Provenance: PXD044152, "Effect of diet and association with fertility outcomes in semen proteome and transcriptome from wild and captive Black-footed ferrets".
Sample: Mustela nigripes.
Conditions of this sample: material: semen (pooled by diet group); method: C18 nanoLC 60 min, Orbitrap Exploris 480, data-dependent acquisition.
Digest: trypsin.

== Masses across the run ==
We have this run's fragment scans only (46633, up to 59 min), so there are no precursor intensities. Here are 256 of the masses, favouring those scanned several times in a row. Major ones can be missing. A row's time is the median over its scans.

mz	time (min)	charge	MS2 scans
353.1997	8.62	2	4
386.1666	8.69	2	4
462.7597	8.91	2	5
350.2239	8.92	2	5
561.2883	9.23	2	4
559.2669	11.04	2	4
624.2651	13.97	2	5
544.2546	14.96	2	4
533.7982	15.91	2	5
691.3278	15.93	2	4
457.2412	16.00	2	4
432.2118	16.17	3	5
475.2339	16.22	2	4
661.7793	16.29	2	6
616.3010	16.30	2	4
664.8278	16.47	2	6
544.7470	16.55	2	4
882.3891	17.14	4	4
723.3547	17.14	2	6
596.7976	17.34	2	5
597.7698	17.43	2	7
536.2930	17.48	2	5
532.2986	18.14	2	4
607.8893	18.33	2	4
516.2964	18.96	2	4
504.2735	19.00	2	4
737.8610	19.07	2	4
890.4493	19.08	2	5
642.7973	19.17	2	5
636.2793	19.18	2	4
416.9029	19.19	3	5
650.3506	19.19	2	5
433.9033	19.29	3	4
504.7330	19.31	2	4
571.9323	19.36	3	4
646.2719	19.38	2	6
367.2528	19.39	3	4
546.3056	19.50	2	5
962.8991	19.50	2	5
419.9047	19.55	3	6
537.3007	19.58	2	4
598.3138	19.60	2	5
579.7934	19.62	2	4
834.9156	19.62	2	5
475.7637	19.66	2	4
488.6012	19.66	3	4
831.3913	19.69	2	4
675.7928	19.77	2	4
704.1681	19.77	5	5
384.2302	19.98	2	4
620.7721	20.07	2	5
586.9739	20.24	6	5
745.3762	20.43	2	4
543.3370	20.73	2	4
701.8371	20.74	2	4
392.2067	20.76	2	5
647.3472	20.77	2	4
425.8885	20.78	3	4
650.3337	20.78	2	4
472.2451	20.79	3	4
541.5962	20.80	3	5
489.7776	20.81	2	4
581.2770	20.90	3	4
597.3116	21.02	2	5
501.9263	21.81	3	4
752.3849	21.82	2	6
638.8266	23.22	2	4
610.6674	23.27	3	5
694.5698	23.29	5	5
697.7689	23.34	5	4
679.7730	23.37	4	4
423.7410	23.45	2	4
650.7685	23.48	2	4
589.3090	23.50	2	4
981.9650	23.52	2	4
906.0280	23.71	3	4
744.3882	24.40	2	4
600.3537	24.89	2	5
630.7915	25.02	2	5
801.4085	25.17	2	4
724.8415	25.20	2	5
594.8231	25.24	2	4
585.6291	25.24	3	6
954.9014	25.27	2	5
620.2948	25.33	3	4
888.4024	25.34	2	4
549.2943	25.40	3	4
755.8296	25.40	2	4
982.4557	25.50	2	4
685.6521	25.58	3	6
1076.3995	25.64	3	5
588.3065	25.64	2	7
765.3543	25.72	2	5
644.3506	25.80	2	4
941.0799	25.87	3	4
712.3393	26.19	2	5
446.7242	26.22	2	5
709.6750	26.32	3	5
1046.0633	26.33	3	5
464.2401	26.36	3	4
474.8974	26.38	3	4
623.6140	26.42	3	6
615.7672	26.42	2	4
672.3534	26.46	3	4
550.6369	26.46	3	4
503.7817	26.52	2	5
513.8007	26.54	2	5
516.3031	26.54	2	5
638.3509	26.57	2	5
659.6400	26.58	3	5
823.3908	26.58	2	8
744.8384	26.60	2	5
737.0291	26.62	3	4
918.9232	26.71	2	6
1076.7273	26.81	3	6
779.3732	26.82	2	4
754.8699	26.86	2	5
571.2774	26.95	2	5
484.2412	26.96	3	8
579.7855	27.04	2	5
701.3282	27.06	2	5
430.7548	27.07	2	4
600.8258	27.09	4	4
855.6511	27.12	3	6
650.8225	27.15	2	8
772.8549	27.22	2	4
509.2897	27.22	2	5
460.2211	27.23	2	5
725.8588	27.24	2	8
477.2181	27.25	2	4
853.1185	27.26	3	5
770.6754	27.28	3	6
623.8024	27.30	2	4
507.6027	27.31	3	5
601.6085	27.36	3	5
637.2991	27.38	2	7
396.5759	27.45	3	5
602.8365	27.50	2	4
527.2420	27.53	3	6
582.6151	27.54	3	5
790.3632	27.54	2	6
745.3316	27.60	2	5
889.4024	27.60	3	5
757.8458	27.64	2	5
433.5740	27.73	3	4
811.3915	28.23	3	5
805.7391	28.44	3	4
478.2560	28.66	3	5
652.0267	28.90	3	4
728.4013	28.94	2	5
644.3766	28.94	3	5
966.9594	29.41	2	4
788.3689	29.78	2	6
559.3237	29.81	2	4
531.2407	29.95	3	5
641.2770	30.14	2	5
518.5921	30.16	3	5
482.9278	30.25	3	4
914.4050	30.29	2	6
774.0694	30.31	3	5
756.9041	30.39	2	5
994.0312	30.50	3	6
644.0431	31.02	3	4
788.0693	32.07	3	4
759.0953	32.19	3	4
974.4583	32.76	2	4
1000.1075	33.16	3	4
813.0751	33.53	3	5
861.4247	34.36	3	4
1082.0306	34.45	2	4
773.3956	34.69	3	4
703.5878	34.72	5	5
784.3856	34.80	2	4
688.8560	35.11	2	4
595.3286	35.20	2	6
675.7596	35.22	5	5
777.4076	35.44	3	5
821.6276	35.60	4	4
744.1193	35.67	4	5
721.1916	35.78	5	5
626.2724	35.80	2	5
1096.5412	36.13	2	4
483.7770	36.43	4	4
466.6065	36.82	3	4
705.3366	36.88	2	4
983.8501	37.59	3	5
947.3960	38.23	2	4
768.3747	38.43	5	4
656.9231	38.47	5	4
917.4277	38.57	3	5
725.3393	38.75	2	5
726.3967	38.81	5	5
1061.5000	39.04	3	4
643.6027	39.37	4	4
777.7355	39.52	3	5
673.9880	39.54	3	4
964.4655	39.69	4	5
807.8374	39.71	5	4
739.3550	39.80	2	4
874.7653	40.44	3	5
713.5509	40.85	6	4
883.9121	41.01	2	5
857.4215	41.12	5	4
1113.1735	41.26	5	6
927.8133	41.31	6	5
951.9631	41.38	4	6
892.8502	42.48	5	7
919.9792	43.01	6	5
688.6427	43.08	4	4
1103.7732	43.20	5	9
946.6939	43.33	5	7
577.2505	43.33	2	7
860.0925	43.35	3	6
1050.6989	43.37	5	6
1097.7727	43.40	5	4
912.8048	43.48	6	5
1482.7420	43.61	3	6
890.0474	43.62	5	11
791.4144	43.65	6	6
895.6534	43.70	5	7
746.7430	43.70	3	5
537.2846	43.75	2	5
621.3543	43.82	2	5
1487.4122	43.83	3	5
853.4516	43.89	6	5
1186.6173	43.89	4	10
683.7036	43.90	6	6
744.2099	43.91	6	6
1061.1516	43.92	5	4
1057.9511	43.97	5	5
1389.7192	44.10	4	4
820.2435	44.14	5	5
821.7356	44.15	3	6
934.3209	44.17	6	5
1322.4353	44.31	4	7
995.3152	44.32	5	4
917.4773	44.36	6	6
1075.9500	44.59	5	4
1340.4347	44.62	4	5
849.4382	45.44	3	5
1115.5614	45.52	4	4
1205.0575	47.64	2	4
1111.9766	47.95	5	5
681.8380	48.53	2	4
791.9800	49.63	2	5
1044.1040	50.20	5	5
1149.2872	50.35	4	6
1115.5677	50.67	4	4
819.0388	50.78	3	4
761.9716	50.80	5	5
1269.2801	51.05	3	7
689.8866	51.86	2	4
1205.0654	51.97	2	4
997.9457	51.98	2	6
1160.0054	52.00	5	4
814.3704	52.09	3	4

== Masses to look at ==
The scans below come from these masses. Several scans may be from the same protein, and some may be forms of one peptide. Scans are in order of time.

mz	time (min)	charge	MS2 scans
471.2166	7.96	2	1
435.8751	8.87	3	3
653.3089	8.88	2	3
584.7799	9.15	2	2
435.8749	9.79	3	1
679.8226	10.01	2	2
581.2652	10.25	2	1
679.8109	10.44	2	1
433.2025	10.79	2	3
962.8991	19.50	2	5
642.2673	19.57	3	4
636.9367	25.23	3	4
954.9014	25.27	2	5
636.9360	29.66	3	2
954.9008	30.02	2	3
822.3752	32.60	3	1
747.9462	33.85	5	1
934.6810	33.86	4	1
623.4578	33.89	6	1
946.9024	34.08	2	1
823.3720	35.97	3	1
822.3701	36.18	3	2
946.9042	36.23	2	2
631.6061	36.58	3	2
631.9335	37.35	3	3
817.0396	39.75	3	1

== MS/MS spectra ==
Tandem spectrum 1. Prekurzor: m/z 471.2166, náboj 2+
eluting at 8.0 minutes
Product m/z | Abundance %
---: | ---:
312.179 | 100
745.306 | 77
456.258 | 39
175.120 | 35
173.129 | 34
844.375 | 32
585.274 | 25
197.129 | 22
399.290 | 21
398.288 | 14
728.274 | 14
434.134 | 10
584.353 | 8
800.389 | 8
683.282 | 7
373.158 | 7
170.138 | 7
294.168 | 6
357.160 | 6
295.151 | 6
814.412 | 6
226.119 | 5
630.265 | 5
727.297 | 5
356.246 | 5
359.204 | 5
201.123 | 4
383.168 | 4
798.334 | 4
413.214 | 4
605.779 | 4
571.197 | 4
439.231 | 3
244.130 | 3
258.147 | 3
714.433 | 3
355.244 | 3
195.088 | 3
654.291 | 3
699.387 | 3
Ions assigned: 175.120 [y1], 197.129 [b2], 294.168 [y2-18], 295.151 [y2-17], 312.179 [y2], 357.160 [b3], 373.158 [y6^2+], 434.134 [C[+57.0215]GTD internal], 585.274 [y5], 727.297 [y6-18], 728.274 [y6-17], 745.306 [y6], 844.375 [y7]
Match: PVC[+57.0215]GTDHR
Probability: 0.99
Source protein: Double-headed protease inhibitor, submandibular gland (LOC101672856, A0A8U0SRW8, Mustela putorius)

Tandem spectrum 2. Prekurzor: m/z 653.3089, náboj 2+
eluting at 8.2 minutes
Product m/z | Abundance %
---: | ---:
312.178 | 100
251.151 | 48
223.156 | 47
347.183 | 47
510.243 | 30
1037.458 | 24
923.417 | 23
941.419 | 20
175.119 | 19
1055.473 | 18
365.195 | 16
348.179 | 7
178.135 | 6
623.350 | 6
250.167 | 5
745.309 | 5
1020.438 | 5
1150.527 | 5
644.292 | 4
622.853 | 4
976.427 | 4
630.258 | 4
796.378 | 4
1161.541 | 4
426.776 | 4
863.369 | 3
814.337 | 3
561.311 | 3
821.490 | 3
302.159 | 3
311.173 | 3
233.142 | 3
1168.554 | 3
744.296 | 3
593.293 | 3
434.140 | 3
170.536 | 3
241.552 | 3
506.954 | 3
Against scan 1, this peptide measures about 364.18 Da heavier. Shared peaks include that scan's y1, y2 and y6. Shifted by that mass: scan 1's b2 to 561.311 (b5 here).
Ions assigned: 175.119 [y1], 223.156 [a2], 233.142 [b2-18], 251.151 [b2], 311.173 [NPV internal], 312.178 [y2], 347.183 [b3-18], 365.195 [b3], 510.243 [y4-18], 561.311 [b5], 630.258 [PVC[+57.0215]GTD internal], 745.309 [y6], 923.417 [y8-18], 941.419 [y8], 976.427 [b9-18], 1037.458 [y9-18], 1055.473 [y9], 1150.527 [y10-18], 1168.554 [y10]
Match: HLNPVC[+57.0215]GTDHR
Probability: 0.99
Source protein: Double-headed protease inhibitor, submandibular gland (LOC101672856, A0A8U0SRW8, Mustela putorius)

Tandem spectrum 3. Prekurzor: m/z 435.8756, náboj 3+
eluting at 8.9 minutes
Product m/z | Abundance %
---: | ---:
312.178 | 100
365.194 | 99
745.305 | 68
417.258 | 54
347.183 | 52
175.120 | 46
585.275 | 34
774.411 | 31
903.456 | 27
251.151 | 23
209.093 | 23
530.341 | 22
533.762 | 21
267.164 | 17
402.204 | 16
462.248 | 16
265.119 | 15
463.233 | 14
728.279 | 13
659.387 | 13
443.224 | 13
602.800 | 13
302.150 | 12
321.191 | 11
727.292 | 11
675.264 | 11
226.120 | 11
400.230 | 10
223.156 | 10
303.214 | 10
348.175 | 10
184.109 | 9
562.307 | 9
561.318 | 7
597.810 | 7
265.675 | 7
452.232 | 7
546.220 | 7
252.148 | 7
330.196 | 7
The same neutral mass as scan 2, in a different charge state. Recurring here: that scan's b2, b3, b5, y1, y2 and y6.
Ions assigned: 175.120 [y1], 223.156 [a2], 251.151 [b2], 312.178 [y2], 347.183 [b3-18], 365.194 [b3], 462.248 [b4], 561.318 [b5], 585.275 [y5], 727.292 [y6-18], 728.279 [y6-17], 745.305 [y6]
Match: HLNPVC[+57.0215]GTDHR
Probability: 0.99
Source protein: Double-headed protease inhibitor, submandibular gland (LOC101672856, A0A8U0SRW8, Mustela putorius)

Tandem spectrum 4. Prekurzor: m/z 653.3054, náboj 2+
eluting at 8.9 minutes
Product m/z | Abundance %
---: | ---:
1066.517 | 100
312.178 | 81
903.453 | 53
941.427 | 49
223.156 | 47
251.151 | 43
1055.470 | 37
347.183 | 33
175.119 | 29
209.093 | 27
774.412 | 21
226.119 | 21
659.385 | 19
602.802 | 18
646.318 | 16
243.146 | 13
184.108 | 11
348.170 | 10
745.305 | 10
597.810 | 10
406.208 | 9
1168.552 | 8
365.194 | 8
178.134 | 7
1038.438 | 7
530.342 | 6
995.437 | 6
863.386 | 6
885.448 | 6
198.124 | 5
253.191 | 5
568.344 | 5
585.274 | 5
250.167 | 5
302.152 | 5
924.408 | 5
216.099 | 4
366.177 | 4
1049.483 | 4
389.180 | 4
Same precursor as scan 2. The peaks in common include scan 2's b2, b3, y1, y2, y6, y8, y9 and y10.
Ions assigned: 175.119 [y1], 223.156 [a2], 251.151 [b2], 312.178 [y2], 347.183 [b3-18], 348.170 [b3-17], 365.194 [b3], 585.274 [y5], 745.305 [y6], 924.408 [y8-17], 941.427 [y8], 1038.438 [y9-17], 1055.470 [y9], 1168.552 [y10]
Match: HLNPVC[+57.0215]GTDHR
Probability: 0.90
Source protein: Double-headed protease inhibitor, submandibular gland (LOC101672856, A0A8U0SRW8, Mustela putorius)

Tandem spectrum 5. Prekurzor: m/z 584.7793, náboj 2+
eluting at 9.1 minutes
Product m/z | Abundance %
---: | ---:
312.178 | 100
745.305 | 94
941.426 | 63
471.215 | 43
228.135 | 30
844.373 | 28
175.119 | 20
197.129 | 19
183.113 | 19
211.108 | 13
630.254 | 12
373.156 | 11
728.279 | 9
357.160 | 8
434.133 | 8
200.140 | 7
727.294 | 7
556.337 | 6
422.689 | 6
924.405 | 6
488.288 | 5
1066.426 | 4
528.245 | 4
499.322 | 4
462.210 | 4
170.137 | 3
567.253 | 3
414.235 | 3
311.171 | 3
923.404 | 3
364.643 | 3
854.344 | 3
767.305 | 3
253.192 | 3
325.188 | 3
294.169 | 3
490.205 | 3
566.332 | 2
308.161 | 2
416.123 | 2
Relative to scan 4, this peptide measures about 137.05 Da lighter. Recurring here: scan 4's y1, y2, y6 and y8. Shifted by that mass: that scan's b3 to 228.135 (b2 here).
Ions assigned: 175.119 [y1], 197.129 [PV internal], 200.140 [a2], 211.108 [b2-17], 228.135 [b2], 294.169 [y2-18], 308.161 [b3-17], 311.171 [NPV internal], 312.178 [y2], 325.188 [b3], 357.160 [PVC[+57.0215] internal], 364.643 [y6-17^2+], 373.156 [y6^2+], 422.689 [y7^2+], 434.133 [C[+57.0215]GTD internal], 462.210 [y8-18^2+], 471.215 [y8^2+], 567.253 [b5-17], 630.254 [PVC[+57.0215]GTD internal], 727.294 [y6-18], 728.279 [y6-17], 745.305 [y6], 844.373 [y7], 924.405 [y8-17], 941.426 [y8]
Match: LNPVC[+57.0215]GTDHR
Probability: 0.99
Source protein: Double-headed protease inhibitor, submandibular gland (LOC101672856, A0A8U0SRW8, Mustela putorius)

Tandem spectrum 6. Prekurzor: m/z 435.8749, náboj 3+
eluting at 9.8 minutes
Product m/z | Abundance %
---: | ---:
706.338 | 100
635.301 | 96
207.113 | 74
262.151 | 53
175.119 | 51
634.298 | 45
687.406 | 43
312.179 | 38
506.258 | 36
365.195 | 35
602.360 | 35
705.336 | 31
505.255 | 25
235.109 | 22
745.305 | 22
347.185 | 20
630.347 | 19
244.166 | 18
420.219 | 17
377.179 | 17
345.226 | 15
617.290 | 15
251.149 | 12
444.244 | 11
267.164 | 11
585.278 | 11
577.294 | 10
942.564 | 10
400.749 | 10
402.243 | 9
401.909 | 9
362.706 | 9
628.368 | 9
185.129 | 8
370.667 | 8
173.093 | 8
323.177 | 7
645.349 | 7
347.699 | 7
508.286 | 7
The same neutral mass as scan 2, in a different charge state, but 2 min later. The peaks in common include scan 2's b2, b3, y1, y2 and y6.
Ions assigned: 175.119 [y1], 251.149 [b2], 312.179 [y2], 347.185 [b3-18], 365.195 [b3], 585.278 [y5], 745.305 [y6]
Match: HLNPVC[+57.0215]GTDHR
Probability: 0.99
Source protein: Double-headed protease inhibitor, submandibular gland (LOC101672856, A0A8U0SRW8, Mustela putorius)
Probably mixed in: YAEC[+57.0215]GLR, 2+, precursor 434.70. Ions: 235.109 [b2], 345.226 [y3], 505.255 [y4], 634.298 [y5], 705.336 [y6]

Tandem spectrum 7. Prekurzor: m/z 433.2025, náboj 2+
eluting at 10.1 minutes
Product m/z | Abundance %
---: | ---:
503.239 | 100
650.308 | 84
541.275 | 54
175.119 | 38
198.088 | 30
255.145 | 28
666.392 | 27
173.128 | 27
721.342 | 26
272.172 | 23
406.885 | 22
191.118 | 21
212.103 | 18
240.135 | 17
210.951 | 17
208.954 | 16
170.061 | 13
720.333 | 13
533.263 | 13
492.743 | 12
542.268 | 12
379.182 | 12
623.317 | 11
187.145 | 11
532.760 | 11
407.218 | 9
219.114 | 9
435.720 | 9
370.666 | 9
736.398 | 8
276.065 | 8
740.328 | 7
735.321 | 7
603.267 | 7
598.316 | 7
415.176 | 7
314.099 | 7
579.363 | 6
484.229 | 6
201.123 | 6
Ions assigned: 175.119 [y1], 191.118 [AF-28 internal], 198.088 [b3-18], 219.114 [AF internal], 255.145 [y2-17], 272.172 [y2], 415.176 [y3-17], 503.239 [y4], 650.308 [y5], 721.342 [y6]
Match: GSAFAC[+57.0215]PR
Probability: 0.99
Source protein: Double-headed protease inhibitor, submandibular gland (LOC101672856, A0A8U0SRW8, Mustela putorius)

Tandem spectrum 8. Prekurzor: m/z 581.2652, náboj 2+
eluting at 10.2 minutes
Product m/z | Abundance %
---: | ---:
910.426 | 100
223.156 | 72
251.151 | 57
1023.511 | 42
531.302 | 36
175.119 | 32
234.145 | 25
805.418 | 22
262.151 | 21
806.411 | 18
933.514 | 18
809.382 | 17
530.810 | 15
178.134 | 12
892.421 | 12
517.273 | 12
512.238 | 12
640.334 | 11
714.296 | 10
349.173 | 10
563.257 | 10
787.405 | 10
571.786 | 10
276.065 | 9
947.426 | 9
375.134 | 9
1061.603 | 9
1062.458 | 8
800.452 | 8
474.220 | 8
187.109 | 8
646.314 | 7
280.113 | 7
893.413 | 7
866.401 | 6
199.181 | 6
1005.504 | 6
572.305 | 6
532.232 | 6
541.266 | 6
Ions assigned: 187.109 [a2], 234.145 [y2], 349.173 [y3], 375.134 [b3], 474.220 [y7^2+], 512.238 [y4], 640.334 [y5], 787.405 [y6], 947.426 [y7], 1062.458 [y8]
Match: VDC[+57.0215]FKYN[+0.9840]SK
Probability: 0.98
Source protein: Double-headed protease inhibitor, submandibular gland (LOC101672856, A0A8U0SRW8, Mustela putorius)

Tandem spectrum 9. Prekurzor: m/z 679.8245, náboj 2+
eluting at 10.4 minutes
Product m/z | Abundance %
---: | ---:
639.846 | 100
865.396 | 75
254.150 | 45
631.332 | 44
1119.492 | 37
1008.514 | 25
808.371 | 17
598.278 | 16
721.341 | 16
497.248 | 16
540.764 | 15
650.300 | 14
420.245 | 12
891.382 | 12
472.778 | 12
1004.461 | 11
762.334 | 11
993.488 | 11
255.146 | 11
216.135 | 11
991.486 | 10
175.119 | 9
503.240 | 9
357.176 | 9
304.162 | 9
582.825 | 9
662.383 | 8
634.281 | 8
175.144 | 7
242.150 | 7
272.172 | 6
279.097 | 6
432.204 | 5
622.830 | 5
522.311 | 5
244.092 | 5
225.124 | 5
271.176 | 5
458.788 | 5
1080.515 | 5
Compared with scan 7, this peptide measures about 493.24 Da heavier. Shared peaks include scan 7's y1, y2, y4, y5 and y6.
Ions assigned: 175.119 [y1], 255.146 [y2-17], 272.172 [y2], 279.097 [b2], 432.204 [y3], 497.248 [y9^2+], 503.240 [y4], 540.764 [y10^2+], 598.278 [y11^2+], 650.300 [y5], 721.341 [y6], 808.371 [y7], 865.396 [y8], 993.488 [y9], 1080.515 [y10]
Match: YN[+0.9840]SKGSAFAC[+57.0215]PR
Probability: 0.75
Alternative assignments: YNSKGSAFAC[+57.0215]PR with an M+1 precursor, 0.15
Either deamidation, or the instrument picked a heavier isotope.
Source protein: Double-headed protease inhibitor, submandibular gland (LOC101672856, A0A8U0SRW8, Mustela putorius)

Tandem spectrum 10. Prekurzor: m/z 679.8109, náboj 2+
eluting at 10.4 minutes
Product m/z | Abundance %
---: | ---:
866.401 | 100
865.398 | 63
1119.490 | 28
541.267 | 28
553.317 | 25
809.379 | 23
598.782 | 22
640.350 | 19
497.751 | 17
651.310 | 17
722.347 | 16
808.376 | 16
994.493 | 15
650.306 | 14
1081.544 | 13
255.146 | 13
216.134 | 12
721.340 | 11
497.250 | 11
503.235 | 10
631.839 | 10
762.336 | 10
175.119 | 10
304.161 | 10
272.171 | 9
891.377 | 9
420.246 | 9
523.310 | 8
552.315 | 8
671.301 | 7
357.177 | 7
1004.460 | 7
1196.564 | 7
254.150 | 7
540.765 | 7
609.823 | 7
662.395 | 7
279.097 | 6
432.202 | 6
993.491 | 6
Against scan 7, the neutral mass is about 493.22 Da heavier. Shared peaks include that scan's y1, y2, y4, y5 and y6.
Ions assigned: 175.119 [y1], 255.146 [y2-17], 272.171 [y2], 279.097 [b2], 432.202 [y3], 497.250 [y9^2+], 503.235 [y4], 540.765 [y10^2+], 650.306 [y5], 671.301 [parent-17^2+], 721.340 [y6], 808.376 [y7], 865.398 [y8], 993.491 [y9]
Match: YN[+0.9840]SKGSAFAC[+57.0215]PR
Probability: 0.98
Source protein: Double-headed protease inhibitor, submandibular gland (LOC101672856, A0A8U0SRW8, Mustela putorius)

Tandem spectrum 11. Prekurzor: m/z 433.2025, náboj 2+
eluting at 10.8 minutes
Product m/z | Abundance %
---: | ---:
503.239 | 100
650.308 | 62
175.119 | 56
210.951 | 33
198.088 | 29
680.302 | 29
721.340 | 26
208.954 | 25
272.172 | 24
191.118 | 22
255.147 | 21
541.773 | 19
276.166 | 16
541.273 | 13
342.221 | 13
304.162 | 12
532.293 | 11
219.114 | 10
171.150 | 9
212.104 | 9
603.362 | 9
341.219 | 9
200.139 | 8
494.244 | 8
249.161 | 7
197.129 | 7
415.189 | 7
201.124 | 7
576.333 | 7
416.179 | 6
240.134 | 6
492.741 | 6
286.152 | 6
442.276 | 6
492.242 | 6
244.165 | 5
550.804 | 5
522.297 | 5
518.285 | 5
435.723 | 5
Same precursor as scan 7. Shared peaks include scan 7's y1, y2, y4, y5 and y6.
Ions assigned: 175.119 [y1], 191.118 [AF-28 internal], 198.088 [b3-18], 219.114 [AF internal], 255.147 [y2-17], 272.172 [y2], 503.239 [y4], 650.308 [y5], 721.340 [y6]
Match: GSAFAC[+57.0215]PR
Probability: 0.98
Source protein: Double-headed protease inhibitor, submandibular gland (LOC101672856, A0A8U0SRW8, Mustela putorius)

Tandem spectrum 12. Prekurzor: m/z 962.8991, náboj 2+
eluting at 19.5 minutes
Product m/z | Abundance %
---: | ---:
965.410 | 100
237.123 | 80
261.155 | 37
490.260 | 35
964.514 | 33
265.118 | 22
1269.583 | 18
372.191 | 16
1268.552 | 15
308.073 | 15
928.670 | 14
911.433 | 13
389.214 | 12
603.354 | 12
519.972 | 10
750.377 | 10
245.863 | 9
Ions assigned: 237.123 [a2], 261.155 [y2], 265.118 [b2], 308.073 [C[+57.0215]M[+15.9949] internal], 372.191 [y3-17], 389.214 [y3], 490.260 [y4], 750.377 [y6]
Match: TYSNEC[+57.0215]M[+15.9949]LC[+57.0215]M[+15.9949]LTQNK
Probability: 0.90
Source protein: Double-headed protease inhibitor, submandibular gland (LOC101672856, A0A8U0SRW8, Mustela putorius)

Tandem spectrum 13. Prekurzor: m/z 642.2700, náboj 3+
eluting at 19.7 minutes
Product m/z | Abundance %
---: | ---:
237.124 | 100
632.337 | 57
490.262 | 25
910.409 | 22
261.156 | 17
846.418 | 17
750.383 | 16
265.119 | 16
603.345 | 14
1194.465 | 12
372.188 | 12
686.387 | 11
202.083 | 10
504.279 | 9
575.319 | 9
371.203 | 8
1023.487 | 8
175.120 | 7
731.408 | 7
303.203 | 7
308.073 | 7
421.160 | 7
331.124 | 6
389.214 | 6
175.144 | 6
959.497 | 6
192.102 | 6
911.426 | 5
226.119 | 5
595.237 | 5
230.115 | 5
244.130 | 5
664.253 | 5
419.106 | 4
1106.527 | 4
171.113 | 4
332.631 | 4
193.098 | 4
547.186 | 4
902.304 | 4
The same neutral mass as scan 12, in a different charge state and at about the same time. Shared peaks include that scan's b2, y2, y3, y4 and y6.
Ions assigned: 202.083 [SN internal], 230.115 [TQ internal], 237.124 [a2], 244.130 [y2-17], 261.156 [y2], 265.119 [b2], 308.073 [C[+57.0215]M[+15.9949] internal], 331.124 [SNE internal], 371.203 [y3-18], 372.188 [y3-17], 389.214 [y3], 421.160 [C[+57.0215]M[+15.9949]L internal], 490.262 [y4], 595.237 [b5], 603.345 [y5], 686.387 [y6-64], 750.383 [y6], 846.418 [y7-64], 902.304 [b7], 910.409 [y7], 959.497 [y8-64], 1023.487 [y8], 1106.527 [y9-64]
Match: TYSNEC[+57.0215]M[+15.9949]LC[+57.0215]M[+15.9949]LTQNK
Probability: 0.99
Source protein: Double-headed protease inhibitor, submandibular gland (LOC101672856, A0A8U0SRW8, Mustela putorius)
Probably mixed in: MKVTMEDEDDVGATVER, 3+, precursor 642.29. Ions: 175.120 [y1], 504.279 [y4], 575.319 [y5], 632.337 [y6], 731.408 [y7], 1194.465 [b10]

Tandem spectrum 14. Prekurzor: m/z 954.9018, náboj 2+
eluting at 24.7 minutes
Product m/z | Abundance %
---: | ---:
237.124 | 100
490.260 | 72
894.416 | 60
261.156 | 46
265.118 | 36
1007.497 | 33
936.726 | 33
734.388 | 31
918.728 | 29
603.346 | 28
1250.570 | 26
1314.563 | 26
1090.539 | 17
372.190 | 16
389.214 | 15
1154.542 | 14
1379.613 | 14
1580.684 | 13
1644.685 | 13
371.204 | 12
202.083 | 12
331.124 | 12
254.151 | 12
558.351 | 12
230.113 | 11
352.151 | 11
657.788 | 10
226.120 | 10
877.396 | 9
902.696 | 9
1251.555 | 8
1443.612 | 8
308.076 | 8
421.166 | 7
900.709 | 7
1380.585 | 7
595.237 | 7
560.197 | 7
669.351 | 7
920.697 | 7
Compared with scan 12, the neutral mass is about 15.99 Da lighter. Shared peaks include that scan's b2, y2, y3 and y4. Moved by the same mass: that scan's y6 to 734.388.
Ions assigned: 202.083 [SN internal], 230.113 [TQ internal], 237.124 [a2], 261.156 [y2], 265.118 [b2], 308.076 [C[+57.0215]M[+15.9949] internal], 331.124 [SNE internal], 352.151 [b3], 371.204 [y3-18], 372.190 [y3-17], 389.214 [y3], 490.260 [y4], 595.237 [b5], 603.346 [y5], 657.788 [y10^2+], 734.388 [y6], 877.396 [y7-17], 894.416 [y7], 1007.497 [y8], 1090.539 [y9-64], 1154.542 [y9], 1250.570 [y10-64], 1314.563 [y10], 1379.613 [y11-64], 1443.612 [y11], 1580.684 [y13-64], 1644.685 [y13]
Match: TYSNEC[+57.0215]M[+15.9949]LC[+57.0215]MLTQNK
Probability: 0.99
Source protein: Double-headed protease inhibitor, submandibular gland (LOC101672856, A0A8U0SRW8, Mustela putorius)

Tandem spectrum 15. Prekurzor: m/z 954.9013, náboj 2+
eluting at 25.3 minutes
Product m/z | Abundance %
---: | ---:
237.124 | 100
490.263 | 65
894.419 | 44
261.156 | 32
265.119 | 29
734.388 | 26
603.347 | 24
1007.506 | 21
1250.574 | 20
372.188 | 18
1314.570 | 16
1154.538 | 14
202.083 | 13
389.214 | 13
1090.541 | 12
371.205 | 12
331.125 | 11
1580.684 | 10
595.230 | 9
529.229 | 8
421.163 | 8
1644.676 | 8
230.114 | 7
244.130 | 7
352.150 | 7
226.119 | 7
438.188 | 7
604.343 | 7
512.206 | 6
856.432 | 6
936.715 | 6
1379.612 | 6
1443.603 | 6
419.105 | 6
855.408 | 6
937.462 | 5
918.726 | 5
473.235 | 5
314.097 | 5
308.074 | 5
The same precursor as scan 14. The peaks in common include scan 14's y5, y6, y7, y8, y9, y10, y11 and y13.
Ions assigned: 202.083 [SN internal], 230.114 [TQ internal], 237.124 [a2], 244.130 [y2-17], 261.156 [y2], 265.119 [b2], 308.074 [C[+57.0215]M[+15.9949] internal], 331.125 [SNE internal], 352.150 [b3], 371.205 [y3-18], 372.188 [y3-17], 389.214 [y3], 473.235 [y4-17], 490.263 [y4], 603.347 [y5], 734.388 [y6], 894.419 [y7], 1007.506 [y8], 1090.541 [y9-64], 1154.538 [y9], 1250.574 [y10-64], 1314.570 [y10], 1379.612 [y11-64], 1443.603 [y11], 1580.684 [y13-64], 1644.676 [y13]
Match: TYSNEC[+57.0215]M[+15.9949]LC[+57.0215]MLTQNK
Probability: 0.99
Source protein: Double-headed protease inhibitor, submandibular gland (LOC101672856, A0A8U0SRW8, Mustela putorius)

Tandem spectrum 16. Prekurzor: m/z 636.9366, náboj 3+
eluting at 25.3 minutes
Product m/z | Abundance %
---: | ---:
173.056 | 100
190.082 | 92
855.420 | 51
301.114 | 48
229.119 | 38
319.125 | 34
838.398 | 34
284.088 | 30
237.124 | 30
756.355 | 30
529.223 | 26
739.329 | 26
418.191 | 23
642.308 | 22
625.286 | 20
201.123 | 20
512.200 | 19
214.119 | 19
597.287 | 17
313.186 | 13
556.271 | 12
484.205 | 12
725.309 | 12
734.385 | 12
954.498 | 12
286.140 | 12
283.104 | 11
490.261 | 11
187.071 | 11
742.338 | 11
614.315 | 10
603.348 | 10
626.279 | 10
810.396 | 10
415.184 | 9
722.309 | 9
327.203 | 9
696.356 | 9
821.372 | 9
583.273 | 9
The same neutral mass as scan 15, in a different charge state and at about the same time. Shared peaks include that scan's y4, y5 and y6.
Ions assigned: 237.124 [a2], 490.261 [y4], 603.348 [y5], 722.309 [y11^2+], 734.385 [y6]
Match: TYSNEC[+57.0215]M[+15.9949]LC[+57.0215]MLTQNK
Probability: 0.85
Alternative assignments: something unlisted, 0.15
Source protein: Double-headed protease inhibitor, submandibular gland (LOC101672856, A0A8U0SRW8, Mustela putorius)

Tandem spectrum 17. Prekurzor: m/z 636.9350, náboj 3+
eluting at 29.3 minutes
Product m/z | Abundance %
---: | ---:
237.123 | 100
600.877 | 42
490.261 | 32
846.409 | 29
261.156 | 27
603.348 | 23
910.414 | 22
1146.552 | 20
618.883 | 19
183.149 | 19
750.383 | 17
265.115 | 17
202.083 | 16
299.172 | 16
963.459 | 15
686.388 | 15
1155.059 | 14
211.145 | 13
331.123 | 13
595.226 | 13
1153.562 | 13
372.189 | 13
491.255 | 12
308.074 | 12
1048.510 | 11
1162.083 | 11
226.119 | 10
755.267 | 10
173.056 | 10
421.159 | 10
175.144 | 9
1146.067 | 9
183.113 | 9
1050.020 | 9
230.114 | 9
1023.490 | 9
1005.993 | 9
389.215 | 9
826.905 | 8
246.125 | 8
The same neutral mass as scan 15, in a different charge state, but 4 min later. A modification may sit on another residue here, which would move the fragments between the two sites. Recurring here: that scan's b2, y2, y3, y4 and y5.
Ions assigned: 202.083 [SN internal], 230.114 [TQ internal], 237.123 [a2], 261.156 [y2], 265.115 [b2], 308.074 [C[+57.0215]M[+15.9949] internal], 331.123 [SNE internal], 372.189 [y3-17], 389.215 [y3], 421.159 [LC[+57.0215]M[+15.9949] internal], 490.261 [y4], 603.348 [y5], 686.388 [y6-64], 750.383 [y6], 755.267 [b6], 846.409 [y7-64], 910.414 [y7], 1023.490 [y8]
Match: TYSNEC[+57.0215]MLC[+57.0215]M[+15.9949]LTQNK
Probability: 0.99
Source protein: Double-headed protease inhibitor, submandibular gland (LOC101672856, A0A8U0SRW8, Mustela putorius)

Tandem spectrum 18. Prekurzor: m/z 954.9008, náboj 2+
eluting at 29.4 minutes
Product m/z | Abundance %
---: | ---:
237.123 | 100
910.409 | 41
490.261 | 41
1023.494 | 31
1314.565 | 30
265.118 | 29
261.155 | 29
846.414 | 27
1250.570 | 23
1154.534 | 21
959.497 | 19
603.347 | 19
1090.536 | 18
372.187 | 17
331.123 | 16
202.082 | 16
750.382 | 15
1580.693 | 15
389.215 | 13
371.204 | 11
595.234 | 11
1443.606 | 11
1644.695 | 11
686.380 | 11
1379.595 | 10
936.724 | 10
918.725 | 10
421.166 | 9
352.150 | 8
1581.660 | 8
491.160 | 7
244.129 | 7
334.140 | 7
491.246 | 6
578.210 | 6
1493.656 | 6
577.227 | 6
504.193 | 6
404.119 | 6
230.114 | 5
Same precursor as scan 15, but 4 min later. A modification may sit on another residue here, which would move the fragments between the two sites. The peaks in common include that scan's y2, y3, y4, y5, y9, y10, y11 and y13.
Ions assigned: 202.082 [SN internal], 230.114 [TQ internal], 237.123 [a2], 244.129 [y2-17], 261.155 [y2], 265.118 [b2], 331.123 [SNE internal], 334.140 [b3-18], 352.150 [b3], 371.204 [y3-18], 372.187 [y3-17], 389.215 [y3], 490.261 [y4], 577.227 [b5-18], 578.210 [b5-17], 595.234 [b5], 603.347 [y5], 686.380 [y6-64], 750.382 [y6], 846.414 [y7-64], 910.409 [y7], 959.497 [y8-64], 1023.494 [y8], 1090.536 [y9-64], 1154.534 [y9], 1250.570 [y10-64], 1314.565 [y10], 1443.606 [y11], 1493.656 [y12-64], 1580.693 [y13-64], 1644.695 [y13]
Match: TYSNEC[+57.0215]MLC[+57.0215]M[+15.9949]LTQNK
Probability: 0.99
Source protein: Double-headed protease inhibitor, submandibular gland (LOC101672856, A0A8U0SRW8, Mustela putorius)

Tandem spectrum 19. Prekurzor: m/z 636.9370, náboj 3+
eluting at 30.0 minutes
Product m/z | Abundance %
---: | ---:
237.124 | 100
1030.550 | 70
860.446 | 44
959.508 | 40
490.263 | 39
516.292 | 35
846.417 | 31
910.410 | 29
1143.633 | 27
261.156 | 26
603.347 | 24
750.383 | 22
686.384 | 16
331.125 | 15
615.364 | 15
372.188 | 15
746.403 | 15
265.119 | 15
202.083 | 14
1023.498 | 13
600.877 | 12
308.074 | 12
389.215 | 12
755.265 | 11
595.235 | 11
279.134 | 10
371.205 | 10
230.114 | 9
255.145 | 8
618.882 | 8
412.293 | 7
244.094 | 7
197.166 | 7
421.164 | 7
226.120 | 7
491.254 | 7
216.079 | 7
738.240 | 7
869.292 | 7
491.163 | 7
The same neutral mass as scan 14, at another charge, but 5 min later. A modification may sit on another residue here, which would move the fragments between the two sites. Shared peaks include that scan's b2, b5, y2, y3, y4 and y5.
Ions assigned: 202.083 [SN internal], 230.114 [TQ internal], 237.124 [a2], 244.094 [NE internal], 261.156 [y2], 265.119 [b2], 308.074 [C[+57.0215]M[+15.9949] internal], 331.125 [SNE internal], 371.205 [y3-18], 372.188 [y3-17], 389.215 [y3], 490.263 [y4], 595.235 [b5], 603.347 [y5], 686.384 [y6-64], 738.240 [b6-17], 750.383 [y6], 755.265 [b6], 846.417 [y7-64], 910.410 [y7], 1023.498 [y8]
Match: TYSNEC[+57.0215]MLC[+57.0215]M[+15.9949]LTQNK
Probability: 0.99
Source protein: Double-headed protease inhibitor, submandibular gland (LOC101672856, A0A8U0SRW8, Mustela putorius)
Probably mixed in: KLAVNMVPFPR, 2+, precursor 636.37. Ions: 412.293 [b4], 516.292 [y4], 615.364 [y5], 746.403 [y6], 860.446 [y7], 1030.550 [y9], 1143.633 [y10]

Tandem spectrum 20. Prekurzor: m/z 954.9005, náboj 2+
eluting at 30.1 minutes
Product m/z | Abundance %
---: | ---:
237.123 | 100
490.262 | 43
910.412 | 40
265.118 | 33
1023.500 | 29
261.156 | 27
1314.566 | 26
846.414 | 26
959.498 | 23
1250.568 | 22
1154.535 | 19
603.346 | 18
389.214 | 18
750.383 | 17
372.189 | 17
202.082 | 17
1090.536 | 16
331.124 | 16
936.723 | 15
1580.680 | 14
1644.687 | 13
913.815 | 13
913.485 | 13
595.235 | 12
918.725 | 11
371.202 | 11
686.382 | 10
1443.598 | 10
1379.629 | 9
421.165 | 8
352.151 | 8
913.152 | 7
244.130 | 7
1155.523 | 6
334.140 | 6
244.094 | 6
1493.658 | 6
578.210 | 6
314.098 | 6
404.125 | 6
The same precursor as scan 18. The peaks in common include scan 18's y5, y6, y7, y8, y9, y10, y11 and y13.
Ions assigned: 202.082 [SN internal], 237.123 [a2], 244.094 [NE internal], 244.130 [y2-17], 261.156 [y2], 265.118 [b2], 331.124 [SNE internal], 334.140 [b3-18], 352.151 [b3], 371.202 [y3-18], 372.189 [y3-17], 389.214 [y3], 404.125 [NEC[+57.0215] internal], 490.262 [y4], 578.210 [b5-17], 595.235 [b5], 603.346 [y5], 686.382 [y6-64], 750.383 [y6], 846.414 [y7-64], 910.412 [y7], 959.498 [y8-64], 1023.500 [y8], 1090.536 [y9-64], 1154.535 [y9], 1250.568 [y10-64], 1314.566 [y10], 1443.598 [y11], 1493.658 [y12-64], 1580.680 [y13-64], 1644.687 [y13]
Match: TYSNEC[+57.0215]MLC[+57.0215]M[+15.9949]LTQNK
Probability: 0.99
Source protein: Double-headed protease inhibitor, submandibular gland (LOC101672856, A0A8U0SRW8, Mustela putorius)

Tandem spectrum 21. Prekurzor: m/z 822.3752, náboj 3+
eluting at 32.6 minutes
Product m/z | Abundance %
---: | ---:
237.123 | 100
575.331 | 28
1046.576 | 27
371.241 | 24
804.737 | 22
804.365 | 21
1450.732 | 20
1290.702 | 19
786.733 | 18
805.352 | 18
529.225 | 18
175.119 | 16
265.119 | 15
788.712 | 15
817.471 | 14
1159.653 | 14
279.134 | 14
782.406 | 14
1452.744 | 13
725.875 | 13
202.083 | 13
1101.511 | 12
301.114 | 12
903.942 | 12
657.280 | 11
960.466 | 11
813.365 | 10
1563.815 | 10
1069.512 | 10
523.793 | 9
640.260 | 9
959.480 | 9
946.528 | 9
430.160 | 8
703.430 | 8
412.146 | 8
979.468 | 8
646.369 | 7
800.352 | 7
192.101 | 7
Relative to scan 13, this peptide measures about 540.32 Da heavier. Recurring here: that scan's b2. Moved by the same mass: that scan's y6 to 1290.702 (y11 here), y7 to 1450.732 (y12 here), y8 to 1563.815 (y13 here).
Ions assigned: 175.119 [y1], 202.083 [SN internal], 237.123 [a2], 265.119 [b2], 371.241 [y3], 523.793 [y9^2+], 575.331 [y5], 703.430 [y6], 725.875 [y12^2+], 782.406 [y13^2+], 817.471 [y7], 1046.576 [y9], 1159.653 [y10], 1290.702 [y11], 1450.732 [y12], 1563.815 [y13]
Match: TYSNEC[+57.0215]M[+15.9949]LC[+57.0215]MLTQNKGFPVR
Probability: 0.99
Source protein: Double-headed protease inhibitor, submandibular gland (LOC101672856, A0A8U0SRW8, Mustela putorius)

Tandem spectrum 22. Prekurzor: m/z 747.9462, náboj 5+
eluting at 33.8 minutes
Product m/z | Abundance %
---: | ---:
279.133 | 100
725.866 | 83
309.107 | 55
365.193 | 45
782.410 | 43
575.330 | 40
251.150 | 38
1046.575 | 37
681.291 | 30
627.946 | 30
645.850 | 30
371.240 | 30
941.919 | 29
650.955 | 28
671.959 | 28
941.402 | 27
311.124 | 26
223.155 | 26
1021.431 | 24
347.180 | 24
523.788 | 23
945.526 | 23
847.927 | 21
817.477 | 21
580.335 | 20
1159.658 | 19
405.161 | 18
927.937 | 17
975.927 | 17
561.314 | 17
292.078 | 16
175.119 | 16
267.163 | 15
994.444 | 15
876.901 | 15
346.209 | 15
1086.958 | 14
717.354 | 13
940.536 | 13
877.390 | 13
Compared with scan 3, the neutral mass is about 2430.09 Da heavier. Shared peaks include that scan's b2, b3, b5 and y1.
Ions assigned: 175.119 [y1], 223.155 [a2], 251.150 [b2], 292.078 [C[+57.0215]M internal], 347.180 [b3-18], 365.193 [b3], 371.240 [y3], 405.161 [C[+57.0215]ML internal], 523.788 [y9^2+], 561.314 [b5], 575.330 [y5], 580.335 [y10^2+], 627.946 [b16^3+], 645.850 [y11^2+], 681.291 [b17^3+], 717.354 [y12-17^2+], 725.866 [y12^2+], 782.410 [y13^2+], 817.477 [y7], 847.927 [y14^2+], 876.901 [b15^2+], 927.937 [y15^2+], 945.526 [y8], 994.444 [b9], 1021.431 [b17^2+], 1046.575 [y9], 1086.958 [b18^2+], 1159.658 [y10]
Match: HLNPVC[+57.0215]GTDHRTYSNEC[+57.0215]MLC[+57.0215]MLTQNKGFPVR
Probability: 0.99
Source protein: Double-headed protease inhibitor, submandibular gland (LOC101672856, A0A8U0SRW8, Mustela putorius)

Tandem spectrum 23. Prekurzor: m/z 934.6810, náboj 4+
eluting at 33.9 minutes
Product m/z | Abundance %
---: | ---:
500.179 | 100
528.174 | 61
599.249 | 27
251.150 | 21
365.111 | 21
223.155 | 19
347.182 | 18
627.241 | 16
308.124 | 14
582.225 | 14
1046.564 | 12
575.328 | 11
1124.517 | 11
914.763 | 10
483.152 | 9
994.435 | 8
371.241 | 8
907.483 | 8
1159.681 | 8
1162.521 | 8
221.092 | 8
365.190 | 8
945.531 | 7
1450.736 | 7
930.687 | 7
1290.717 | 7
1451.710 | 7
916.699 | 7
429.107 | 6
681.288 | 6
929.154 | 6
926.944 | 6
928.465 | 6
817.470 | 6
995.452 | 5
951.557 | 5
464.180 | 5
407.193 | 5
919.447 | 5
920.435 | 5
Same neutral mass as scan 22, in a different charge state and at about the same time. The peaks in common include that scan's b9, b17^3+, y3, y5, y7, y8, y9 and y10.
Ions assigned: 223.155 [a2], 251.150 [b2], 347.182 [b3-18], 365.190 [b3], 371.241 [y3], 575.328 [y5], 681.288 [b17^3+], 817.470 [y7], 914.763 [y22^3+], 919.447 [y15-17^2+], 945.531 [y8], 994.435 [b9], 1046.564 [y9], 1124.517 [y28^3+], 1159.681 [y10], 1162.521 [y29^3+], 1290.717 [y11], 1450.736 [y12]
Match: HLNPVC[+57.0215]GTDHRTYSNEC[+57.0215]MLC[+57.0215]MLTQNKGFPVR
Probability: 0.90
Source protein: Double-headed protease inhibitor, submandibular gland (LOC101672856, A0A8U0SRW8, Mustela putorius)

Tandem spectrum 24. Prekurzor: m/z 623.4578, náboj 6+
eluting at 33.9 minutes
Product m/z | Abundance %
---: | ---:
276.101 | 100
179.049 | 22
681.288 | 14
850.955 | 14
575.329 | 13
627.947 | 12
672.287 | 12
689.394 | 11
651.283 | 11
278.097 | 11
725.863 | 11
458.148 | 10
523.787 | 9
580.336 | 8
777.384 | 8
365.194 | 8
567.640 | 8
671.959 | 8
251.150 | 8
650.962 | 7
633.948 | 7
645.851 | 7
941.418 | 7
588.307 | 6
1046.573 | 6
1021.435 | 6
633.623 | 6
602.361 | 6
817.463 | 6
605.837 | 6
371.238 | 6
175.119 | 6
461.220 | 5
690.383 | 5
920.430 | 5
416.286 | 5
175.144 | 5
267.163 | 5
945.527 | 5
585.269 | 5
The same neutral mass as scan 23, in a different charge state and at about the same time. Shared peaks include scan 23's b2, b3, b17^3+, y3, y5, y7, y8 and y9.
Ions assigned: 175.119 [y1], 251.150 [b2], 365.194 [b3], 371.238 [y3], 523.787 [y9^2+], 575.329 [y5], 580.336 [y10^2+], 627.947 [b16^3+], 645.851 [y11^2+], 681.288 [b17^3+], 725.863 [y12^2+], 817.463 [y7], 941.418 [b16^2+], 945.527 [y8], 1021.435 [b17^2+], 1046.573 [y9]
Match: HLNPVC[+57.0215]GTDHRTYSNEC[+57.0215]MLC[+57.0215]MLTQNKGFPVR
Probability: 0.90
Source protein: Double-headed protease inhibitor, submandibular gland (LOC101672856, A0A8U0SRW8, Mustela putorius)

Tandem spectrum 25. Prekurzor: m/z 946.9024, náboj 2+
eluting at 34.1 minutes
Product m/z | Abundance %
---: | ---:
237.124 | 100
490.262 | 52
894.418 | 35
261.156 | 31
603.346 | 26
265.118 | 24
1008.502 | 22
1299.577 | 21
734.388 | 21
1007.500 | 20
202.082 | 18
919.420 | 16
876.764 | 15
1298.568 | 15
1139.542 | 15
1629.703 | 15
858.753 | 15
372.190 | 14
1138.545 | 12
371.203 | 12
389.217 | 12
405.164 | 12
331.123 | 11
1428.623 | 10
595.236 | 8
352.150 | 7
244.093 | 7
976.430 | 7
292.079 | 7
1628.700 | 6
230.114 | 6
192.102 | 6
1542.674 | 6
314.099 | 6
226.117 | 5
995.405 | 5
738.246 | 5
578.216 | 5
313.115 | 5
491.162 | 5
Against scan 17, this peptide measures about 15.99 Da lighter. Recurring here: scan 17's b2, y2, y3, y4 and y5. Moved by the same mass: that scan's y6 to 734.388, y7 to 894.418, y8 to 1007.500.
Ions assigned: 202.082 [SN internal], 230.114 [TQ internal], 237.124 [a2], 244.093 [NE internal], 261.156 [y2], 265.118 [b2], 292.079 [C[+57.0215]M internal], 313.115 [SNE-18 internal], 331.123 [SNE internal], 352.150 [b3], 371.203 [y3-18], 372.190 [y3-17], 389.217 [y3], 405.164 [C[+57.0215]ML internal], 490.262 [y4], 578.216 [b5-17], 595.236 [b5], 603.346 [y5], 734.388 [y6], 738.246 [b6-17], 894.418 [y7], 1007.500 [y8], 1008.502 [y8 isotope], 1138.545 [y9], 1139.542 [y9 isotope], 1298.568 [y10], 1299.577 [y10 isotope], 1628.700 [y13]
Match: TYSNEC[+57.0215]MLC[+57.0215]MLTQNK
Probability: 0.99
Source protein: Double-headed protease inhibitor, submandibular gland (LOC101672856, A0A8U0SRW8, Mustela putorius)

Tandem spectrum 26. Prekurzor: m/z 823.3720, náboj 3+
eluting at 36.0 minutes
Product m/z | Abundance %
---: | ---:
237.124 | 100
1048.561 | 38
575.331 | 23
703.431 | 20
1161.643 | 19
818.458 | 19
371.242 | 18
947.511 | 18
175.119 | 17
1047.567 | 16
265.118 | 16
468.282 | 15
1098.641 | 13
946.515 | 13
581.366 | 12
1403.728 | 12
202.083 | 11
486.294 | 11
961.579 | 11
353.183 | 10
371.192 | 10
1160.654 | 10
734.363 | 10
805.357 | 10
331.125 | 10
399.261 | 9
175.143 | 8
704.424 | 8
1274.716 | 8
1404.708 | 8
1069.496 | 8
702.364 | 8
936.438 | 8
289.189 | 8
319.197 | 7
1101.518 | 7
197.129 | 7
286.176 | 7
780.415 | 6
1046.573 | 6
Ions assigned: 175.119 [y1], 197.129 [PV internal], 202.083 [SN internal], 237.124 [a2], 265.118 [b2], 331.125 [SNE internal], 371.242 [y3], 575.331 [y5], 702.364 [y12-64^2+], 703.431 [y6], 734.363 [y12^2+], 818.458 [y7], 936.438 [y15^2+], 946.515 [y8], 947.511 [y8 isotope], 1047.567 [y9], 1069.496 [y18-64^2+], 1101.518 [y18^2+], 1160.654 [y10]
Match: TYSNEC[+57.0215]MLC[+57.0215]M[+15.9949]LTQN[+0.9840]KGFPVR with an M+2 precursor
Probability: 0.85
Alternative assignments: something unlisted, 0.15
Source protein: Double-headed protease inhibitor, submandibular gland (LOC101672856, A0A8U0SRW8, Mustela putorius)

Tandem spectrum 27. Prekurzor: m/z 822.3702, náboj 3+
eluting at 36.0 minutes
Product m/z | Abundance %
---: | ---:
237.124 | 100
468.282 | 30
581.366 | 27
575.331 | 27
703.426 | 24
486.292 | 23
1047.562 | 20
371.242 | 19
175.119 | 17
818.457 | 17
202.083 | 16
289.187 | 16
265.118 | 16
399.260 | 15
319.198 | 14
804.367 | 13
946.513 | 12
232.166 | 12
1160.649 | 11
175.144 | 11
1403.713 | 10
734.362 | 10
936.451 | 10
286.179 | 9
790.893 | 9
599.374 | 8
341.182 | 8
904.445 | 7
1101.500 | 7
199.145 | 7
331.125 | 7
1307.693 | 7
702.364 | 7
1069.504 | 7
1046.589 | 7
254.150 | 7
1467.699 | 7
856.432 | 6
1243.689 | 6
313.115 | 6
The same precursor as scan 21, but 3 min later. A modification may sit on another residue here, which would move the fragments between the two sites. Recurring here: that scan's b2, y1, y3, y5 and y6.
Ions assigned: 175.119 [y1], 237.124 [a2], 265.118 [b2], 313.115 [SNE-18 internal], 331.125 [SNE internal], 371.242 [y3], 575.331 [y5], 703.426 [y6]
Match: TYSNEC[+57.0215]MLC[+57.0215]M[+15.9949]LTQNKGFPVR
Probability: 0.55
Alternative assignments: TYSNEC[+57.0215]M[+15.9949]LC[+57.0215]MLTQNKGFPVR, 0.35
Localization is not certain.
Source protein: Double-headed protease inhibitor, submandibular gland (LOC101672856, A0A8U0SRW8, Mustela putorius)

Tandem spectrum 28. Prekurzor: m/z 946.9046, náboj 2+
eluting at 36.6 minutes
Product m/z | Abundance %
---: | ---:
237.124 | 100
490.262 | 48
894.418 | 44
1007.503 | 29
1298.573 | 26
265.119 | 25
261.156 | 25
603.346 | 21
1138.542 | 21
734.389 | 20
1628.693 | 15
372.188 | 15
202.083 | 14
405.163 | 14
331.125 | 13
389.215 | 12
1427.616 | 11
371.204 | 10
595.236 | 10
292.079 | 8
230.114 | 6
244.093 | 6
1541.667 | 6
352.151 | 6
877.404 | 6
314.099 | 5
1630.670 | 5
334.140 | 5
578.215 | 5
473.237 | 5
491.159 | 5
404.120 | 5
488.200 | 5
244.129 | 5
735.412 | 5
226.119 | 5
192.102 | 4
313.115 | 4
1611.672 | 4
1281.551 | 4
The same precursor as scan 25, but 2 min later. Shared peaks include scan 25's y4, y5, y6, y7, y8, y9, y10 and y13.
Ions assigned: 202.083 [SN internal], 230.114 [TQ internal], 237.124 [a2], 244.093 [NE internal], 244.129 [y2-17], 261.156 [y2], 265.119 [b2], 292.079 [C[+57.0215]M internal], 313.115 [SNE-18 internal], 331.125 [SNE internal], 334.140 [b3-18], 352.151 [b3], 371.204 [y3-18], 372.188 [y3-17], 389.215 [y3], 405.163 [C[+57.0215]ML internal], 473.237 [y4-17], 490.262 [y4], 491.159 [SNEC[+57.0215] internal], 578.215 [b5-17], 595.236 [b5], 603.346 [y5], 734.389 [y6], 894.418 [y7], 1007.503 [y8], 1138.542 [y9], 1281.551 [y10-17], 1298.573 [y10], 1427.616 [y11], 1541.667 [y12], 1611.672 [y13-17], 1628.693 [y13]
Match: TYSNEC[+57.0215]MLC[+57.0215]MLTQNK
Probability: 0.99
Source protein: Double-headed protease inhibitor, submandibular gland (LOC101672856, A0A8U0SRW8, Mustela putorius)

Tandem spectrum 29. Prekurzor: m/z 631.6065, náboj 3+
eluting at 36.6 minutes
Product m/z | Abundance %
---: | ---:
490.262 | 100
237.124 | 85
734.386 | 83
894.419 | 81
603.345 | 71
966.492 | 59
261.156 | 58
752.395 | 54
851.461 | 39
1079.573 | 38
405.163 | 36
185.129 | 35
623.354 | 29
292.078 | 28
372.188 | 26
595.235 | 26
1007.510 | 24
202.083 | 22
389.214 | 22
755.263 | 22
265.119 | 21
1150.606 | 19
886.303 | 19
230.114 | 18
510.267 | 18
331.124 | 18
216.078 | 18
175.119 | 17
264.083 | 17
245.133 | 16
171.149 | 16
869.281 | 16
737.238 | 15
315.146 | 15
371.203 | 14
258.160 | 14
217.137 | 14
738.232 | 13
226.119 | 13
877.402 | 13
Same neutral mass as scan 28, in a different charge state and at about the same time. The peaks in common include scan 28's b5, y2, y3, y4, y5, y6, y7 and y8.
Ions assigned: 202.083 [SN internal], 217.137 [ML-28 internal], 230.114 [TQ internal], 237.124 [a2], 245.133 [ML internal], 261.156 [y2], 264.083 [C[+57.0215]M-28 internal], 265.119 [b2], 292.078 [C[+57.0215]M internal], 331.124 [SNE internal], 371.203 [y3-18], 372.188 [y3-17], 389.214 [y3], 405.163 [C[+57.0215]ML internal], 490.262 [y4], 595.235 [b5], 603.345 [y5], 734.386 [y6], 738.232 [b6-17], 755.263 [b6], 869.281 [b7-17], 886.303 [b7], 894.419 [y7], 1007.510 [y8]
Match: TYSNEC[+57.0215]MLC[+57.0215]MLTQNK
Probability: 0.99
Source protein: Double-headed protease inhibitor, submandibular gland (LOC101672856, A0A8U0SRW8, Mustela putorius)
Probably mixed in: LALDVEIATYR, 2+, precursor 632.35. Ions: 175.119 [y1], 185.129 [b2], 510.267 [y4], 623.354 [y5], 752.395 [y6], 851.461 [y7], 966.492 [y8], 1079.573 [y9], 1150.606 [y10]

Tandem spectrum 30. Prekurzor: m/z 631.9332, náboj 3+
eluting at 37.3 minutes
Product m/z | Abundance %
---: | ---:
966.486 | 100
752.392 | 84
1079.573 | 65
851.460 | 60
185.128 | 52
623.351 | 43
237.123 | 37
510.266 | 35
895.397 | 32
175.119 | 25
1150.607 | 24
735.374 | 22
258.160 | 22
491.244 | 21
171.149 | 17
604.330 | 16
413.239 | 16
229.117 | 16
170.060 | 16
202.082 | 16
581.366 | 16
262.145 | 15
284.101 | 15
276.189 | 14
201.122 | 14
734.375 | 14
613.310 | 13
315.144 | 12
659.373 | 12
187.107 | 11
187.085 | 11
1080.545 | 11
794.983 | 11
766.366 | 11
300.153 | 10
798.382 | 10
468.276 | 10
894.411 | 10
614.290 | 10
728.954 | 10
Compared with scan 29, this peptide measures about 0.98 Da heavier. Shifted by that mass: scan 29's y4 to 491.244, y5 to 604.330, y6 to 735.374, y7 to 895.397.
Ions assigned: 237.123 [a2], 262.145 [y2], 491.244 [y4], 604.330 [y5], 735.374 [y6], 895.397 [y7]
Match: TYSNEC[+57.0215]MLC[+57.0215]MLTQN[+0.9840]K
Probability: 0.70
Alternative assignments: something unlisted, 0.30
Source protein: Double-headed protease inhibitor, submandibular gland (LOC101672856, A0A8U0SRW8, Mustela putorius), if the peptide is right

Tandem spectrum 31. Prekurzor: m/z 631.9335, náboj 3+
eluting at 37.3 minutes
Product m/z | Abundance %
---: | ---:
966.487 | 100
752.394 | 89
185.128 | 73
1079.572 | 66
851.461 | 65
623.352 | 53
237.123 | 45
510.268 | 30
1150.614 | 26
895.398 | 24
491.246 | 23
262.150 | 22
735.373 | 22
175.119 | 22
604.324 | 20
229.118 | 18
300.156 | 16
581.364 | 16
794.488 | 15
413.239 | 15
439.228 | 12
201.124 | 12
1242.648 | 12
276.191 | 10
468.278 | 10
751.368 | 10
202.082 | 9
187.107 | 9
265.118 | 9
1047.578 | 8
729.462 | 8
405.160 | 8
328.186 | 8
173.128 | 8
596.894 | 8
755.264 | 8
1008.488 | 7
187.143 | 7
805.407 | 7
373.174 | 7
Against scan 29, this peptide measures about 0.98 Da heavier. Recurring here: scan 29's b2 and b6. Shifted by that mass: scan 29's y4 to 491.246, y5 to 604.324, y6 to 735.373, y7 to 895.398, y8 to 1008.488.
Ions assigned: 237.123 [a2], 265.118 [b2], 373.174 [y3-17], 491.246 [y4], 604.324 [y5], 735.373 [y6], 755.264 [b6], 895.398 [y7], 1008.488 [y8]
Match: TYSNEC[+57.0215]MLC[+57.0215]MLTQN[+0.9840]K
Probability: 0.90
Alternative assignments: TYSNEC[+57.0215]MLC[+57.0215]MLTQ[+0.9840]NK, 0.05
Localization is not certain.
Source protein: Double-headed protease inhibitor, submandibular gland (LOC101672856, A0A8U0SRW8, Mustela putorius)

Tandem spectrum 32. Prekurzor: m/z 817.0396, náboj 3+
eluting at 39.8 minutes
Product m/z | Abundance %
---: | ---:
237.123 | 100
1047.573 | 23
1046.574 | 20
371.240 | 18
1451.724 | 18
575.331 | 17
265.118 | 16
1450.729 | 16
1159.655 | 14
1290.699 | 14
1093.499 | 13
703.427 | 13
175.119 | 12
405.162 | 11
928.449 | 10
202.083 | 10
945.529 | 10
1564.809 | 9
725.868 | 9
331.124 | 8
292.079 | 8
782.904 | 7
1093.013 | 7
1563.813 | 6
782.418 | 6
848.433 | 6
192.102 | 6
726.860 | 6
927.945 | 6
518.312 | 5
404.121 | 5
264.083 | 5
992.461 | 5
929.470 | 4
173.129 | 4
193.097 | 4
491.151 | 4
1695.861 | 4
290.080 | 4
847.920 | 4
Compared with scan 21, this peptide measures about 16.01 Da lighter. Recurring here: scan 21's y6, y9, y10, y11, y12, y12^2+, y13 and y13^2+.
Ions assigned: 175.119 [y1], 202.083 [SN internal], 237.123 [a2], 264.083 [C[+57.0215]M-28 internal], 265.118 [b2], 290.080 [EC[+57.0215] internal], 292.079 [C[+57.0215]M internal], 331.124 [SNE internal], 371.240 [y3], 404.121 [NEC[+57.0215] internal], 405.162 [C[+57.0215]ML internal], 518.312 [y4], 575.331 [y5], 703.427 [y6], 725.868 [y12^2+], 782.418 [y13^2+], 927.945 [y15^2+], 928.449 [y15^2+ isotope], 945.529 [y8], 992.461 [y16^2+], 1046.574 [y9], 1047.573 [y9 isotope], 1093.013 [y18^2+], 1159.655 [y10], 1290.699 [y11], 1450.729 [y12], 1451.724 [y12 isotope], 1563.813 [y13], 1564.809 [y13 isotope]
Match: TYSNEC[+57.0215]MLC[+57.0215]MLTQNKGFPVR
Probability: 0.99
Source protein: Double-headed protease inhibitor, submandibular gland (LOC101672856, A0A8U0SRW8, Mustela putorius)

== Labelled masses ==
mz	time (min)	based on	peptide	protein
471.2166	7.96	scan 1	PVC[+57.0215]GTDHR	Double-headed protease inhibitor, submandibular gland (A0A8U0SRW8)
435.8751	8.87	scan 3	HLNPVC[+57.0215]GTDHR	Double-headed protease inhibitor, submandibular gland (A0A8U0SRW8)
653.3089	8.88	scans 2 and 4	HLNPVC[+57.0215]GTDHR	Double-headed protease inhibitor, submandibular gland (A0A8U0SRW8)
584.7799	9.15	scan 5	LNPVC[+57.0215]GTDHR	Double-headed protease inhibitor, submandibular gland (A0A8U0SRW8)
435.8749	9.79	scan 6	HLNPVC[+57.0215]GTDHR	Double-headed protease inhibitor, submandibular gland (A0A8U0SRW8)
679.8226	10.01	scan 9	YN[+0.9840]SKGSAFAC[+57.0215]PR (uncertain)	Double-headed protease inhibitor, submandibular gland (A0A8U0SRW8)
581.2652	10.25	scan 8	VDC[+57.0215]FKYN[+0.9840]SK	Double-headed protease inhibitor, submandibular gland (A0A8U0SRW8)
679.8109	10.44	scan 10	YN[+0.9840]SKGSAFAC[+57.0215]PR	Double-headed protease inhibitor, submandibular gland (A0A8U0SRW8)
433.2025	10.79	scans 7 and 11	GSAFAC[+57.0215]PR	Double-headed protease inhibitor, submandibular gland (A0A8U0SRW8)
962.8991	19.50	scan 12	TYSNEC[+57.0215]M[+15.9949]LC[+57.0215]M[+15.9949]LTQNK	Double-headed protease inhibitor, submandibular gland (A0A8U0SRW8)
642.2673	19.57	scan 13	TYSNEC[+57.0215]M[+15.9949]LC[+57.0215]M[+15.9949]LTQNK	Double-headed protease inhibitor, submandibular gland (A0A8U0SRW8)
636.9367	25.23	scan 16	TYSNEC[+57.0215]M[+15.9949]LC[+57.0215]MLTQNK	Double-headed protease inhibitor, submandibular gland (A0A8U0SRW8)
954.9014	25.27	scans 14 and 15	TYSNEC[+57.0215]M[+15.9949]LC[+57.0215]MLTQNK	Double-headed protease inhibitor, submandibular gland (A0A8U0SRW8)
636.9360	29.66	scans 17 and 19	TYSNEC[+57.0215]MLC[+57.0215]M[+15.9949]LTQNK	Double-headed protease inhibitor, submandibular gland (A0A8U0SRW8)
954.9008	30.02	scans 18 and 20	TYSNEC[+57.0215]MLC[+57.0215]M[+15.9949]LTQNK	Double-headed protease inhibitor, submandibular gland (A0A8U0SRW8)
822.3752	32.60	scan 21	TYSNEC[+57.0215]M[+15.9949]LC[+57.0215]MLTQNKGFPVR	Double-headed protease inhibitor, submandibular gland (A0A8U0SRW8)
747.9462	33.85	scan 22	HLNPVC[+57.0215]GTDHRTYSNEC[+57.0215]MLC[+57.0215]MLTQNKGFPVR	Double-headed protease inhibitor, submandibular gland (A0A8U0SRW8)
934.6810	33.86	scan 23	HLNPVC[+57.0215]GTDHRTYSNEC[+57.0215]MLC[+57.0215]MLTQNKGFPVR	Double-headed protease inhibitor, submandibular gland (A0A8U0SRW8)
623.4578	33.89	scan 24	HLNPVC[+57.0215]GTDHRTYSNEC[+57.0215]MLC[+57.0215]MLTQNKGFPVR	Double-headed protease inhibitor, submandibular gland (A0A8U0SRW8)
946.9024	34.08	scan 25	TYSNEC[+57.0215]MLC[+57.0215]MLTQNK	Double-headed protease inhibitor, submandibular gland (A0A8U0SRW8)
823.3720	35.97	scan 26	TYSNEC[+57.0215]MLC[+57.0215]M[+15.9949]LTQN[+0.9840]KGFPVR with an M+2 precursor	Double-headed protease inhibitor, submandibular gland (A0A8U0SRW8)
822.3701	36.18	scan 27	TYSNEC[+57.0215]MLC[+57.0215]M[+15.9949]LTQNKGFPVR (site uncertain)	Double-headed protease inhibitor, submandibular gland (A0A8U0SRW8)
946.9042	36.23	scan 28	TYSNEC[+57.0215]MLC[+57.0215]MLTQNK	Double-headed protease inhibitor, submandibular gland (A0A8U0SRW8)
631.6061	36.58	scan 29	TYSNEC[+57.0215]MLC[+57.0215]MLTQNK	Double-headed protease inhibitor, submandibular gland (A0A8U0SRW8)
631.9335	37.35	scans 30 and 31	TYSNEC[+57.0215]MLC[+57.0215]MLTQN[+0.9840]K (site uncertain)	Double-headed protease inhibitor, submandibular gland (A0A8U0SRW8)
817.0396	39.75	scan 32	TYSNEC[+57.0215]MLC[+57.0215]MLTQNKGFPVR	Double-headed protease inhibitor, submandibular gland (A0A8U0SRW8)

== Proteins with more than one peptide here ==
- Scans 1, 2, 3, 4, 5, 6, 7, 8, 9, 10, 11, 12, 13, 14, 15, 16, 17, 18, 19, 20, 21, 22, 23, 24, 25, 26, 27, 28, 29, 31 and 32: 9 peptides of Double-headed protease inhibitor, submandibular gland (LOC101672856, A0A8U0SRW8, Mustela putorius). These scans cover residues 53-100 of its 161 residues. Scan 30 may belong here too.